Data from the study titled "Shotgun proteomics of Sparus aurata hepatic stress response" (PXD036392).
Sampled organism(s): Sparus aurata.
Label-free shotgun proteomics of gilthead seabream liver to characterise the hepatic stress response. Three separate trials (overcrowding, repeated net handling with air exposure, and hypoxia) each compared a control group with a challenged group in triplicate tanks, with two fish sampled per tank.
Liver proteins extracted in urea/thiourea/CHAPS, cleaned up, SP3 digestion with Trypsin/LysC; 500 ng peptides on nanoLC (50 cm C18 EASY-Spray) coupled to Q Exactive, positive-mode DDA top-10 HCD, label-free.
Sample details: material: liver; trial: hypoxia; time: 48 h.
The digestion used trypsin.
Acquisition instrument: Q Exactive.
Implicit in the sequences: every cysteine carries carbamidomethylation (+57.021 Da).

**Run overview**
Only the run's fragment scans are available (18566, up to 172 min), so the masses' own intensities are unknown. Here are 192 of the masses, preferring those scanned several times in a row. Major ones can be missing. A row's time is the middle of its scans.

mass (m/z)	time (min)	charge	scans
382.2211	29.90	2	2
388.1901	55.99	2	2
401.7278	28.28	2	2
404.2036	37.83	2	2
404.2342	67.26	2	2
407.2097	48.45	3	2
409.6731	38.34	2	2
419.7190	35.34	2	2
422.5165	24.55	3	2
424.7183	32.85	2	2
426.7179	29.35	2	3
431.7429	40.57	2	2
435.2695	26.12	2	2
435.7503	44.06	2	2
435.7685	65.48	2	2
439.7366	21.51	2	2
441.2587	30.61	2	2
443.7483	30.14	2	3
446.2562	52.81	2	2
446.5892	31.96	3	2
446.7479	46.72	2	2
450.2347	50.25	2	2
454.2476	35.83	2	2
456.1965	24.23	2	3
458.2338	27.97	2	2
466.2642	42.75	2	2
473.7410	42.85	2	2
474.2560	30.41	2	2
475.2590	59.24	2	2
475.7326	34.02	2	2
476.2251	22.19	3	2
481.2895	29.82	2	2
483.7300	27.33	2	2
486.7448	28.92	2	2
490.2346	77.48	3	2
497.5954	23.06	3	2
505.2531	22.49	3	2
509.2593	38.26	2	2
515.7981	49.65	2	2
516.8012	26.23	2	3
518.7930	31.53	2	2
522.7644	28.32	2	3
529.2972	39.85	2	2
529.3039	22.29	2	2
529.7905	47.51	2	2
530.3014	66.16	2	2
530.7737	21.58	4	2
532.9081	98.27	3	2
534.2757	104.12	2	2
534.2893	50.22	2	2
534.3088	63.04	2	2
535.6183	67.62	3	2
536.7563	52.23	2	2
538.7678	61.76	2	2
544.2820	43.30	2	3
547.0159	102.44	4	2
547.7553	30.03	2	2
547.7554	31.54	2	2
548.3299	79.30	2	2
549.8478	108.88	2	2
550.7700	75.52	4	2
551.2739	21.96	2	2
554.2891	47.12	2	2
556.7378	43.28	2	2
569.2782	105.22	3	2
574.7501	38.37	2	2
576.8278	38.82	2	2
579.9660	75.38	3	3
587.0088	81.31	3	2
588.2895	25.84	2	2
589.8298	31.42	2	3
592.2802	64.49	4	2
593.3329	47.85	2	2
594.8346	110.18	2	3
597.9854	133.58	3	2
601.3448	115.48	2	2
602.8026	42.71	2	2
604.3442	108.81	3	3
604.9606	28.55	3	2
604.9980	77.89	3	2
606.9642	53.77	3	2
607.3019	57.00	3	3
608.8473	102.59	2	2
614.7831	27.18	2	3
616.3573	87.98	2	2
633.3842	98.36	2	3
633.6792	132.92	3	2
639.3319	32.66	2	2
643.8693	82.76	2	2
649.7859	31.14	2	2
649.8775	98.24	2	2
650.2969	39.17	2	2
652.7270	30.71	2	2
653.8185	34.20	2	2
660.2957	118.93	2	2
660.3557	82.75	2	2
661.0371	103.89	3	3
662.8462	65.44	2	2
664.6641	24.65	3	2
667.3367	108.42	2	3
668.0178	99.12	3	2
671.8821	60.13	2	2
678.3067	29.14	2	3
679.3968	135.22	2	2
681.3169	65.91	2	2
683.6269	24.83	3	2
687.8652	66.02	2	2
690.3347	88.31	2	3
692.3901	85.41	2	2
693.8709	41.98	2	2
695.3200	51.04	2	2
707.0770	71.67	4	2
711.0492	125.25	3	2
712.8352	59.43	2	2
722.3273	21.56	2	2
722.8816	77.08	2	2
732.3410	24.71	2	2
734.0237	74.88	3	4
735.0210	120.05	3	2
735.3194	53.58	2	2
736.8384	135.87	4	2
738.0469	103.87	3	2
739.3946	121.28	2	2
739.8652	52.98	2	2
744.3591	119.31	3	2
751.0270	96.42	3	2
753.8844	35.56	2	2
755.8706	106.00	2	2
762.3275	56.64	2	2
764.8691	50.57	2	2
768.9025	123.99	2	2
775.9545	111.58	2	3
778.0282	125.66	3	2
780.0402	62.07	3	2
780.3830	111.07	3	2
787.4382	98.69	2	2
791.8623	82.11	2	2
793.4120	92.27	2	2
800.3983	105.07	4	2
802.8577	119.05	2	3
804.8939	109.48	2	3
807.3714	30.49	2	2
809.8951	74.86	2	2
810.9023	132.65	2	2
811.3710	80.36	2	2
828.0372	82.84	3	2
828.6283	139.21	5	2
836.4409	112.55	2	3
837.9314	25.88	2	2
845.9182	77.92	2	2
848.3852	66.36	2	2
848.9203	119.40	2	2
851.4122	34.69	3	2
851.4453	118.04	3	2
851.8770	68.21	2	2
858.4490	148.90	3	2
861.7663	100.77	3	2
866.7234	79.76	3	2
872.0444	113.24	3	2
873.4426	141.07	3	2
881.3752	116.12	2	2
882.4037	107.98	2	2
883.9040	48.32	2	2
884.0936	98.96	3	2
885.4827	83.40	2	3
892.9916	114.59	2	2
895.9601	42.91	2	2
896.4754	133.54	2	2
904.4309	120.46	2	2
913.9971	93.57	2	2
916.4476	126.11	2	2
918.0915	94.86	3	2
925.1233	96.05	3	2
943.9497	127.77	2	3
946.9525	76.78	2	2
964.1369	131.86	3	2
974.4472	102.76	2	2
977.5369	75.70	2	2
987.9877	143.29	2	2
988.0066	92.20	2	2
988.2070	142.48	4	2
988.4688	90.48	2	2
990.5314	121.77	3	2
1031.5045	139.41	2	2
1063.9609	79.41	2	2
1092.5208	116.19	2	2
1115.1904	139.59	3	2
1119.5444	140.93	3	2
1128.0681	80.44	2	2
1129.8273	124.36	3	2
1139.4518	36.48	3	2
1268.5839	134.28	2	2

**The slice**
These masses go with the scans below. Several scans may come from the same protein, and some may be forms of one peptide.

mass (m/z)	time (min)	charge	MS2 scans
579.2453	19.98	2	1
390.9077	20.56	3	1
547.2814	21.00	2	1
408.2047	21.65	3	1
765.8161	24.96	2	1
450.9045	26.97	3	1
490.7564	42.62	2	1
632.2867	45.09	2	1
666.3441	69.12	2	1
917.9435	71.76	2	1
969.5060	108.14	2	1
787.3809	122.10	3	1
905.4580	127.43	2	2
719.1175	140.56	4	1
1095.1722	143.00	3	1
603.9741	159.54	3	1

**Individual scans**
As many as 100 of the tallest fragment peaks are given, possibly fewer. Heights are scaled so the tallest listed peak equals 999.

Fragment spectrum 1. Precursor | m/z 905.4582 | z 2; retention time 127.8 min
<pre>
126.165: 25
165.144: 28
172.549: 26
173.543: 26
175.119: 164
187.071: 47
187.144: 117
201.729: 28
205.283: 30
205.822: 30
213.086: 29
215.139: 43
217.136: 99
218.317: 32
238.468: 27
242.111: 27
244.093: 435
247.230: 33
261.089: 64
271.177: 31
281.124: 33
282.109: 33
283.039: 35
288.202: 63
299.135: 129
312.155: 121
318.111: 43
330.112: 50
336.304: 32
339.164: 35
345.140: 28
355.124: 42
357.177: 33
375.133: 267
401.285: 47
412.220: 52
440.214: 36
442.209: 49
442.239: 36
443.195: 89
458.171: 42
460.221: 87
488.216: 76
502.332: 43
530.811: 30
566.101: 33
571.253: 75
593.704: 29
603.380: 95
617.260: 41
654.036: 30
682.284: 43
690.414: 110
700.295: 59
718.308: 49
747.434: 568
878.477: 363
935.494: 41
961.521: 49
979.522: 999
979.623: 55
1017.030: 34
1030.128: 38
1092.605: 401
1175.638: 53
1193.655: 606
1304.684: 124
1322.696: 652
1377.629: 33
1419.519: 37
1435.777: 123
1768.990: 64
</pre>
What each peak is: 175.119 y1 +R, 288.202 y2 +I, 401.285 y3 +L, 502.332 y4 +T, 603.380 y5 +T, 690.414 y6 +S, 747.434 y7 +G, 878.477 y8 +M, 979.522 y9 +T, 1092.605 y10 +L, 1193.655 y11 +T, 1322.696 y12 +E, 1435.777 y13 +I, 244.093 b3 +GGE, 375.133 b4 +M, 488.216 b5 +I, 617.260 b6 +E, 718.308 b7 +T, 271.177 y2-NH3, 1175.638 y11-H2O, 1304.684 y12-H2O, 700.295 b7-H2O, 460.221 a5, 187.071 GE internal, 187.144 TL-CO internal, 215.139 TL internal, 261.089 EM internal, 318.111 GEM internal
Best hit: GGEMIETLTMGSTTLIR
Estimated confidence: firm
Also possible: n/a
From: Fatty acid-binding protein, liver-type (Q4QY75)

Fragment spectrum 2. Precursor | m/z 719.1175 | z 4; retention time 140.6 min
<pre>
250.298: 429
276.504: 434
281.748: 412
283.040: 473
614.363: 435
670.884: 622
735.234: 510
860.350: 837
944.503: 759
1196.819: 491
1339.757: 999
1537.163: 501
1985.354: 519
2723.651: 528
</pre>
What each peak is: 944.503 y8, 1339.757 y12, 860.350 b7
Best hit: THQYDTNVSPMFIPGKIEEVVLEAR
Estimated confidence: tentative
Also possible: n/a
From: Glycogen debranching enzyme (AGL, A0A671UB96), if the peptide is right

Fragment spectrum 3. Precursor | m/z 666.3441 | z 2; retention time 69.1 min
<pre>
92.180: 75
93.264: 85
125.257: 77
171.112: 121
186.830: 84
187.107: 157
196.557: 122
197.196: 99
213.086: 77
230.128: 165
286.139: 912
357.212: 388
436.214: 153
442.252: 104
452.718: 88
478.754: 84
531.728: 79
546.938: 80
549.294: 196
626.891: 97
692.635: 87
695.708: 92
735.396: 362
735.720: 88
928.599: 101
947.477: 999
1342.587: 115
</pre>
What each peak is: 436.214 y4, 549.294 y5 +L, 735.396 y7 +SV, 947.477 y9 +PD, 171.112 b2 +LG, 286.139 b3 +D, 187.107 SV internal, 213.086 PD internal
Best hit: LGDVPDSVLSSSR
Estimated confidence: firm
Also possible: n/a
From: Perilipin (PLIN2, A0A671YVB0)

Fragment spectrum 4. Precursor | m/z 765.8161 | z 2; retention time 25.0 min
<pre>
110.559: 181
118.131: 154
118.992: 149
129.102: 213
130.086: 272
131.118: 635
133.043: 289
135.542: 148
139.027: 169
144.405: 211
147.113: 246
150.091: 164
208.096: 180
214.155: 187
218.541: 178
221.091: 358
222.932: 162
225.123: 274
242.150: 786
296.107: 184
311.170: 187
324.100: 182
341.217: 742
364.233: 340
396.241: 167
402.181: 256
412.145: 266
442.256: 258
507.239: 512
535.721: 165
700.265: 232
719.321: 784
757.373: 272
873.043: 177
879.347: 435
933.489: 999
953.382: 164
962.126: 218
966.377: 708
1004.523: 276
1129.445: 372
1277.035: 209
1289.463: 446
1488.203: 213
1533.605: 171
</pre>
What each peak is: 147.113 y1 +K, 507.239 y5, 719.321 y7 +PD, 879.347 y8 +C, 966.377 y9 +S, 1129.445 y10 +Y, 1289.463 y11 +C, 242.150 b2 +LQ, 402.181 b3 +C, 129.102 y1-H2O, 130.086 y1-NH3, 700.265 y12-H2O^2+, 225.123 b2-NH3, 214.155 a2, 133.043 C(cam) immonium
Best hit: LQCYSCPDGSSEK
Estimated confidence: firm
Also possible: n/a
From: CD59 glycoprotein (LOC115579574, A0A671W433)

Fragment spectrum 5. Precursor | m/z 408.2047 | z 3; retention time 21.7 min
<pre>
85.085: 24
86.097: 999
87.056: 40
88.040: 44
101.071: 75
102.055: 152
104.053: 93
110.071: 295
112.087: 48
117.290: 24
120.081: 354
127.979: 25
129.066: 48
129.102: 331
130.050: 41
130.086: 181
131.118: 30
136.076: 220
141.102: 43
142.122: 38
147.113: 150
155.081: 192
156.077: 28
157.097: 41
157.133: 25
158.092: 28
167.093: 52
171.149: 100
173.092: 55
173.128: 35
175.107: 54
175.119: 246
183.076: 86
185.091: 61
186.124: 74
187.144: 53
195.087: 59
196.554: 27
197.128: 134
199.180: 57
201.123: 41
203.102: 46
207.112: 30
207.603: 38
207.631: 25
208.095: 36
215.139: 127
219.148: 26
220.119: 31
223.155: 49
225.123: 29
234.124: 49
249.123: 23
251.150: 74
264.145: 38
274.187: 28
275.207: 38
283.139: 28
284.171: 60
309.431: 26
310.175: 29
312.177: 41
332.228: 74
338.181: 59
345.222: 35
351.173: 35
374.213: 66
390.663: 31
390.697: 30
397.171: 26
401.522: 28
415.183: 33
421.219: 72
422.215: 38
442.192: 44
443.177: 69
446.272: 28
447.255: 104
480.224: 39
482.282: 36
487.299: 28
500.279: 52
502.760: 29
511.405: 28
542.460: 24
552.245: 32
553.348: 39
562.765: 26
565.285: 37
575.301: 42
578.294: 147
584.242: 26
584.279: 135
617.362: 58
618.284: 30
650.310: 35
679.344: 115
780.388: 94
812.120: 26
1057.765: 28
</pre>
What each peak is: 147.113 y1 +K, 275.207 y2 +K, 332.228 y3 +G, 447.255 y4 +D, 578.294 y5 +M, 679.344 y6 +T, 780.388 y7 +T, 390.697 y7^2+, 129.102 y1-H2O, 130.086 y1-NH3, 502.760 y9-H2O^2+, 183.076 b2-H2O, 102.055 a1, 173.092 a2, 86.097 L/I immonium, 88.040 D immonium, 104.053 M immonium
Best hit: EAEITTMDGKK
Estimated confidence: firm
Also possible: n/a
From: Fatty acid-binding protein, liver-type (Q4QY75)

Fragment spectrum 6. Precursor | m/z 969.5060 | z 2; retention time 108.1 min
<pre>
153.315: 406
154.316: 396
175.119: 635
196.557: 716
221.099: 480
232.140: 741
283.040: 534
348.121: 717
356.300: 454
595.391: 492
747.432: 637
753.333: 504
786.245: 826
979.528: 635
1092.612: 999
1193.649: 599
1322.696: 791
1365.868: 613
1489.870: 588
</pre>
Against scan 1, this peptide measures about 128.10 Da heavier. Recurring here: scan 1's y1, y7, y9, y10, y11 and y12.
What each peak is: 175.119 y1 +R, 747.432 y7, 979.528 y9 +TM, 1092.612 y10 +L, 1193.649 y11 +T, 1322.696 y12 +E
Best hit: KGGEMIETLTMGSTTLIR
Estimated confidence: good
Also possible: n/a
From: Fatty acid-binding protein, liver-type (Q4QY75)

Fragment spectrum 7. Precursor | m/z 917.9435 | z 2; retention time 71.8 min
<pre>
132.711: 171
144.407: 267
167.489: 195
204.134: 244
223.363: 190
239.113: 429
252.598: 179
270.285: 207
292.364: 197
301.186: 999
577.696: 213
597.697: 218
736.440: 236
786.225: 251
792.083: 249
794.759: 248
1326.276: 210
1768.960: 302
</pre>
What each peak is: 204.134 y2 +GK, 301.186 y3 +P, 239.113 b2 +TH
Best hit: THQYDTNVSPMFIPGK
Estimated confidence: tentative
Also possible: n/a
From: Glycogen debranching enzyme (AGL, A0A671UB96), if the peptide is right

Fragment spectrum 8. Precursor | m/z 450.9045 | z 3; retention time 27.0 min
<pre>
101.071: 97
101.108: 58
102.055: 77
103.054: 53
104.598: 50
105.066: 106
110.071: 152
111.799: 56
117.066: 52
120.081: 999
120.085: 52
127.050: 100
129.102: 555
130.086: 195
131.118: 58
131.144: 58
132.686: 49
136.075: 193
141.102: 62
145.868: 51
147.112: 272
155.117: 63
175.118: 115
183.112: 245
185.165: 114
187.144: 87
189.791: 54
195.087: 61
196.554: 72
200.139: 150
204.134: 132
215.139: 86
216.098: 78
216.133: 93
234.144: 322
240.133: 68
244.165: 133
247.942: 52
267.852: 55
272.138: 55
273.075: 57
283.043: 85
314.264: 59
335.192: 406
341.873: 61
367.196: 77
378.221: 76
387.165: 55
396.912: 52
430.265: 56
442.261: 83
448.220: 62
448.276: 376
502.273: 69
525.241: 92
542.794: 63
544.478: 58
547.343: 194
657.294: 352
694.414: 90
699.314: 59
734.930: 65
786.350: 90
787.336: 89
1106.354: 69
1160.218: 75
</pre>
What each peak is: 147.112 y1 +K, 234.144 y2 +S, 335.192 y3 +T, 448.276 y4 +I, 547.343 y5 +V, 694.414 y6 +F, 657.294 b6, 129.102 y1-H2O, 130.086 y1-NH3, 216.133 y2-H2O, 430.265 y4-H2O, 240.133 b2-NH3, 120.081 b2-H2O^2+, 525.241 b5-NH3, 786.350 b7-H2O, 787.336 b7-NH3, 101.108 a1, 187.144 IT-CO internal, 215.139 IT internal, 101.071 Q immonium
Best hit: KQNGNDFVITSK
Estimated confidence: firm
Also possible: n/a
From: Fatty acid-binding protein, liver-type (Q4QY75)

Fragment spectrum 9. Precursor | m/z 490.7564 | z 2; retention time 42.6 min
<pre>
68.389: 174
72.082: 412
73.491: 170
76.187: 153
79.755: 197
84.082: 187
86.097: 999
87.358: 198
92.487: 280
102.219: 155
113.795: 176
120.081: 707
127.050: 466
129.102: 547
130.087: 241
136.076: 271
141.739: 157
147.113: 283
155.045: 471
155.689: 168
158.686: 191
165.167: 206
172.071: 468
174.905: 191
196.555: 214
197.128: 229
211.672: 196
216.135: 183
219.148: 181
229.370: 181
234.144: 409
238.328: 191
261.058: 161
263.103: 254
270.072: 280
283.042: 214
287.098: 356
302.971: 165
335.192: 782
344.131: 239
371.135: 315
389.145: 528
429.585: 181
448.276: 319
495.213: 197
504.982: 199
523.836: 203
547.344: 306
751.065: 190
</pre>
Compared with scan 8, this peptide measures about 370.19 Da lighter. Recurring here: scan 8's y1, y2, y3, y4 and y5. Moved by the same mass: that scan's b6 to 287.098 (b3 here).
What each peak is: 147.113 y1 +K, 234.144 y2 +S, 335.192 y3 +T, 448.276 y4 +I, 547.344 y5 +V, 172.071 b2 +GN, 287.098 b3 +D, 129.102 y1-H2O, 130.087 y1-NH3, 216.135 y2-H2O, 155.045 b2-NH3, 270.072 b3-NH3, 263.103 DF internal, 72.082 V immonium, 84.082 K-NH3 immonium, 86.097 L/I immonium, 120.081 F immonium
Best hit: GNDFVITSK
Estimated confidence: firm
Also possible: n/a
From: Fatty acid-binding protein, liver-type (Q4QY75)

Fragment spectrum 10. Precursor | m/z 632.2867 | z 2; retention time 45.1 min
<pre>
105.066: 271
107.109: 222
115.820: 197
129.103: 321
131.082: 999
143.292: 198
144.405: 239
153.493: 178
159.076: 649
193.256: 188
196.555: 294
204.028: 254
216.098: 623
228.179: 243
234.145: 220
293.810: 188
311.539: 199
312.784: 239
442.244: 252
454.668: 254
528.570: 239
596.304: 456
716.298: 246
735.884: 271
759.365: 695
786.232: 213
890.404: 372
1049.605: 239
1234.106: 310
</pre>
What each peak is: 234.145 y2 +SK, 596.304 y5 +TNF, 759.365 y6 +Y, 890.404 y7 +M, 159.076 b2 +SA, 129.103 y1-H2O, 131.082 a2
Best hit: SASQMYTNFSK
Estimated confidence: firm
Also possible: n/a
From: Perilipin (PLIN2, A0A671YVB0)

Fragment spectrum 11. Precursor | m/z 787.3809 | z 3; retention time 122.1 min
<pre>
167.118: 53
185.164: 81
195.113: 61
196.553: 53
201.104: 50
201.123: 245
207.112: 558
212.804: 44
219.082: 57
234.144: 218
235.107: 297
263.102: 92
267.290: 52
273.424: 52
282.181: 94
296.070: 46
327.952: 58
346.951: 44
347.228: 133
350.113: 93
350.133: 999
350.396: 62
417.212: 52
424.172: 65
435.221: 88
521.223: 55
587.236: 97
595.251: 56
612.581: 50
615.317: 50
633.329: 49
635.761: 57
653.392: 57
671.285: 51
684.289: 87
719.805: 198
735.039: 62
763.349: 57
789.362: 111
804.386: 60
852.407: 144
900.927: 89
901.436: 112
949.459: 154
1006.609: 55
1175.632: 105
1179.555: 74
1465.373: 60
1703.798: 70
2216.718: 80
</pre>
What each peak is: 234.144 y2 +SK, 347.228 y3 +I, 1703.798 y15, 852.407 y15^2+, 900.927 y16^2+ +P, 949.459 y17^2+ +P, 235.107 b2 +SF, 350.133 b3 +D, 207.112 a2, 167.118 PP-CO internal, 195.113 PP internal, 201.123 IS internal, 263.102 FD internal, 595.251 PPMGPD internal, 901.436 y16^2+ iso1
Best hit: SFDIPPPPMGPDHDYYAIISK
Estimated confidence: good
Also possible: n/a
From: Phosphoglycerate mutase (LOC115596456, A0A671YQM0)

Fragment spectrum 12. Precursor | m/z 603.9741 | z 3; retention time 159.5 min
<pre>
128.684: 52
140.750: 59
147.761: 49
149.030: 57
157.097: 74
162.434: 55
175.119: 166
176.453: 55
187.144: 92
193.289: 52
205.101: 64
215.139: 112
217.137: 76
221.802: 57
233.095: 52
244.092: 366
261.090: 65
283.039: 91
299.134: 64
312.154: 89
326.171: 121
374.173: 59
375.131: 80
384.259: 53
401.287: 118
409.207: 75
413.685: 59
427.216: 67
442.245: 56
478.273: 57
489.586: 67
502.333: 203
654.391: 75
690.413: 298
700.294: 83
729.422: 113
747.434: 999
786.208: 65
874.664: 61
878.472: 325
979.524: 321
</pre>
Same neutral mass as scan 1, at another charge, but 32 min later. Recurring here: that scan's b4, y1, y3, y4, y6, y7, y8 and y9.
What each peak is: 175.119 y1 +R, 401.287 y3 +LI, 502.333 y4 +T, 690.413 y6 +ST, 747.434 y7 +G, 878.472 y8 +M, 979.524 y9 +T, 244.092 b3 +GGE, 375.131 b4 +M, 384.259 y3-NH3, 729.422 y7-H2O, 700.294 b7-H2O, 187.144 TL-CO internal, 205.101 TM-CO internal, 215.139 TL internal, 233.095 TM internal, 261.090 EM internal, 374.173 EMI internal
Best hit: GGEMIETLTMGSTTLIR
Estimated confidence: firm
Also possible: n/a
From: Fatty acid-binding protein, liver-type (Q4QY75)

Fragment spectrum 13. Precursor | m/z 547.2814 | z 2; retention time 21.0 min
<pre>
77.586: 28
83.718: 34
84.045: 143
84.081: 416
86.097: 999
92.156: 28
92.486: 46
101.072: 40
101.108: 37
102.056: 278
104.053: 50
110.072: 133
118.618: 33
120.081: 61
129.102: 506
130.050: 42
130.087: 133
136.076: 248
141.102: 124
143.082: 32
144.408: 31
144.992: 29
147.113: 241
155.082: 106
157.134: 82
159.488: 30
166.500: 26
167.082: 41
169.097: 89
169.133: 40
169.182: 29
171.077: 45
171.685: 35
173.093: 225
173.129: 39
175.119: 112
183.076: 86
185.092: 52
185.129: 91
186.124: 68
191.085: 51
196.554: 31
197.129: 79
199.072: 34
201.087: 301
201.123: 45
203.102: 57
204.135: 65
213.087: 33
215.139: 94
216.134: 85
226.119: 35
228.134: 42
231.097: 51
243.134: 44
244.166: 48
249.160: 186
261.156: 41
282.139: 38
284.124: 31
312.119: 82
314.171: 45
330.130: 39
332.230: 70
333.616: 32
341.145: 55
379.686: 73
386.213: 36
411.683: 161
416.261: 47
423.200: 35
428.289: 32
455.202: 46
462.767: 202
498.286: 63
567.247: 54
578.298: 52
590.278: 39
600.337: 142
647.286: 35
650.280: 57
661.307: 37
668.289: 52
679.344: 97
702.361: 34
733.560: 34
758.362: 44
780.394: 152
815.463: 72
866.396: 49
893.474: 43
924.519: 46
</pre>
Relative to scan 5, this peptide measures about 129.04 Da lighter. Shared peaks include scan 5's y1, y3, y5, y6 and y7.
What each peak is: 147.113 y1 +K, 332.230 y3 +GK, 578.298 y5 +MD, 679.344 y6 +T, 780.394 y7 +T, 893.474 y8 +I, 201.087 b2 +AE, 314.171 b3 +I, 129.102 y1-H2O, 130.087 y1-NH3, 183.076 b2-H2O, 173.093 a2, 84.045 E-H2O immonium, 84.081 K-NH3 immonium, 86.097 L/I immonium, 101.108 K immonium, 102.056 E immonium, 104.053 M immonium
Best hit: AEITTMDGKK
Estimated confidence: firm
Also possible: n/a
From: Fatty acid-binding protein, liver-type (Q4QY75)

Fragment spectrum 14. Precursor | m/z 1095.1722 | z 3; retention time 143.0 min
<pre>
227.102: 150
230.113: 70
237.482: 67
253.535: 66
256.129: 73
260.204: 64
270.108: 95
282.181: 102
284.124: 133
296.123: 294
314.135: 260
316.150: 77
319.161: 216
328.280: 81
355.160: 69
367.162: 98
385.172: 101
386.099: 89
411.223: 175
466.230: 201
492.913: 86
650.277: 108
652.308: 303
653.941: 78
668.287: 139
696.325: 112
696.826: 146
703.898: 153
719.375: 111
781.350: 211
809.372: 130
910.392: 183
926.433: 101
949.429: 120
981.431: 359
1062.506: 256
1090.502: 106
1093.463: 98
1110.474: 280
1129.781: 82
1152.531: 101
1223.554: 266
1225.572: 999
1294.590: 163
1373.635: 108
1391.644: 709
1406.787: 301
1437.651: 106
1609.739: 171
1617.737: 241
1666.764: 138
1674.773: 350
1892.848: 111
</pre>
What each peak is: 319.161 y3 +DGK, 466.230 y4 +F, 652.308 y5 +W, 781.350 y6 +E, 910.392 y7 +E, 981.431 y8 +A, 1110.474 y9 +E, 1223.554 y10 +L, 1294.590 y11 +A, 1391.644 y12 +P, 696.325 y12^2+, 1617.737 y14 +PE, 809.372 y14^2+, 1674.773 y15 +G, 719.375 b6, 949.429 b8 +DD, 1062.506 b9 +L, 1225.572 b10 +Y, 1437.651 b12 +PD, 1609.739 b14 +TA, 1666.764 b15 +G, 1892.848 b17 +PE, 1373.635 y12-H2O, 314.135 b3-NH3, 227.102 PE internal, 230.113 TAG internal, 282.181 PAL internal, 284.124 GPE internal, 316.150 SDL internal, 355.160 AGPE internal, 385.172 PDTA internal, 411.223 EPAL internal, 696.826 y12^2+ iso1
Best hit: KSDLFQDDLYPDTAGPEPALEAEEWFDGK
Estimated confidence: firm
Also possible: n/a
From: Coronin (CORO1C, A0A671X2Y6)

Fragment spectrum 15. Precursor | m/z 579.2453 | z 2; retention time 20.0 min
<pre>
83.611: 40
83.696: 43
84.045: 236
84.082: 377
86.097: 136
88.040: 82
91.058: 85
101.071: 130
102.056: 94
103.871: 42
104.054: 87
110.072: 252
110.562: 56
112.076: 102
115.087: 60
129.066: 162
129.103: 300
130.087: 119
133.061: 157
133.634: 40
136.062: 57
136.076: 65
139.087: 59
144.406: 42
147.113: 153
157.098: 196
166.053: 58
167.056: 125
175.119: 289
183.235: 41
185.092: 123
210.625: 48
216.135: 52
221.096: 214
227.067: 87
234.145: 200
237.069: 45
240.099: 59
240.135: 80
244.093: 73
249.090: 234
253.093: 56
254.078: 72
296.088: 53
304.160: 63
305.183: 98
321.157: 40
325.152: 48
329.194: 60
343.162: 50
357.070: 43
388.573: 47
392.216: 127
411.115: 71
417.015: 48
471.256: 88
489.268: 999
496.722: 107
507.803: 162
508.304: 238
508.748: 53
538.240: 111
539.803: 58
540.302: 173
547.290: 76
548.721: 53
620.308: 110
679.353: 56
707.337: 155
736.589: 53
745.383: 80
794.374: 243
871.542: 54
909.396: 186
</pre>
What each peak is: 147.113 y1 +K, 234.145 y2 +S, 305.183 y3 +A, 392.216 y4 +S, 489.268 y5 +P, 620.308 y6 +M, 707.337 y7 +S, 794.374 y8 +S, 909.396 y9 +D, 249.090 b2 +M[Oxidation]T, 129.103 y1-H2O, 130.087 y1-NH3, 216.135 y2-H2O, 471.256 y5-H2O, 496.722 y10-H2O^2+, 185.092 b2-CH4SO, 221.096 a2, 343.162 PSAS internal, 84.082 K-NH3 immonium, 88.040 D immonium, 104.054 M immonium
Best hit: M[Oxidation]TDSSMPSASK
Estimated confidence: firm
Also possible: n/a
From: Myosin, heavy chain 11a, smooth muscle (MYH11, A0A671WGG3)

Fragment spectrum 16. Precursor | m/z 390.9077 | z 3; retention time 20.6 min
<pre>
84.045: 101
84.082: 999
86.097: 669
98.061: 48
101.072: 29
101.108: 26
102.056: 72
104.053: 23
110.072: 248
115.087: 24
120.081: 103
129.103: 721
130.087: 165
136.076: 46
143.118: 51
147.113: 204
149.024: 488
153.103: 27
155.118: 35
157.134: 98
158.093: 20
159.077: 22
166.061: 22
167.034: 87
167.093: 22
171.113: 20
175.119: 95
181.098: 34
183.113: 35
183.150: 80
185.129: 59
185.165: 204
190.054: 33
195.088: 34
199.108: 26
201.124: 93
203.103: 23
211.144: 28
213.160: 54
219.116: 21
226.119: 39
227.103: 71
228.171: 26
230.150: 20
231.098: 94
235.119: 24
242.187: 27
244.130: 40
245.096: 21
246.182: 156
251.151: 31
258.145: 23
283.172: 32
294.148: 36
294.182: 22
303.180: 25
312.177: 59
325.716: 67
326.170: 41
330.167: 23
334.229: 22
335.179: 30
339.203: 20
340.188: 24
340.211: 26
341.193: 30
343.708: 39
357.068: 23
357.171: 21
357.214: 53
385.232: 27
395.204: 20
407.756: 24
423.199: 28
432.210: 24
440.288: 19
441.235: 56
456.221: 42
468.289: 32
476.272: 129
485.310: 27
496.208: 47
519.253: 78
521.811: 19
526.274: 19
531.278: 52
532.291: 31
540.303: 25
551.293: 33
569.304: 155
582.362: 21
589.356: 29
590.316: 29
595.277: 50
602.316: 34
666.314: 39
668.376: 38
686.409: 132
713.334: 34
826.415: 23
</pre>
What each peak is: 147.113 y1 +K, 246.182 y2 +V, 476.272 y4 +TE, 589.356 y5 +I, 686.409 y6 +P, 343.708 y6^2+, 407.756 y7^2+ +K, 521.811 y9^2+ +DI, 244.130 b2 +KD, 357.214 b3 +I, 485.310 b4 +K, 582.362 b5 +P, 129.103 y1-H2O, 130.087 y1-NH3, 228.171 y2-H2O, 226.119 b2-H2O, 227.103 b2-NH3, 339.203 b3-H2O, 340.188 b3-NH3, 283.172 b5-NH3^2+, 101.108 a1, 385.232 prec-NH3^3+, 330.167 TEV internal, 440.288 KPIT internal, 441.235 PITE internal, 540.303 PITEV internal, 84.045 E-H2O immonium, 84.082 K-NH3 immonium, 86.097 L/I immonium, 102.056 E immonium
Best hit: KDIKPITEVK
Estimated confidence: firm
Also possible: n/a
From: Fatty acid-binding protein, liver-type (Q4QY75)

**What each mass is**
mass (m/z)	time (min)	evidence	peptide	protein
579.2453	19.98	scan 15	M[Oxidation]TDSSMPSASK	MYH11
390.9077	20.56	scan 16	KDIKPITEVK	Fatty acid-binding protein, liver-type (Q4QY75)
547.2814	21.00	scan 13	AEITTMDGKK	Fatty acid-binding protein, liver-type (Q4QY75)
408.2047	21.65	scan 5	EAEITTMDGKK	Fatty acid-binding protein, liver-type (Q4QY75)
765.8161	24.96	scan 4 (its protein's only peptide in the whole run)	LQCYSCPDGSSEK	CD59 glycoprotein (A0A671W433) (rests on one peptide)
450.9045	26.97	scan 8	KQNGNDFVITSK	Fatty acid-binding protein, liver-type (Q4QY75)
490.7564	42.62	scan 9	GNDFVITSK	Fatty acid-binding protein, liver-type (Q4QY75)
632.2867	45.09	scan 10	SASQMYTNFSK	PLIN2
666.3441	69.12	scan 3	LGDVPDSVLSSSR	PLIN2
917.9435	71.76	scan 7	THQYDTNVSPMFIPGK (uncertain)	AGL, if the peptide is right
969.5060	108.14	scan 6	KGGEMIETLTMGSTTLIR	Fatty acid-binding protein, liver-type (Q4QY75)
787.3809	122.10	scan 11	SFDIPPPPMGPDHDYYAIISK	Phosphoglycerate mutase (A0A671YQM0)
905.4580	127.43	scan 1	GGEMIETLTMGSTTLIR	Fatty acid-binding protein, liver-type (Q4QY75)
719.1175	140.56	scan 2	THQYDTNVSPMFIPGKIEEVVLEAR (uncertain)	AGL, if the peptide is right
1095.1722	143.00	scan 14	KSDLFQDDLYPDTAGPEPALEAEEWFDGK	CORO1C
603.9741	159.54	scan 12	GGEMIETLTMGSTTLIR	Fatty acid-binding protein, liver-type (Q4QY75)

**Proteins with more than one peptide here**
- Scans 1, 5, 6, 8, 9, 12, 13 and 16: 7 peptides of Fatty acid-binding protein, liver-type (Q4QY75). These scans cover residues 33-53, 68-78 and 104-121 of its 126 residues.
- Scans 3 and 10: 2 peptides of Perilipin (PLIN2, A0A671YVB0). These scans cover residues 342-352 and 356-368 of its 447 residues.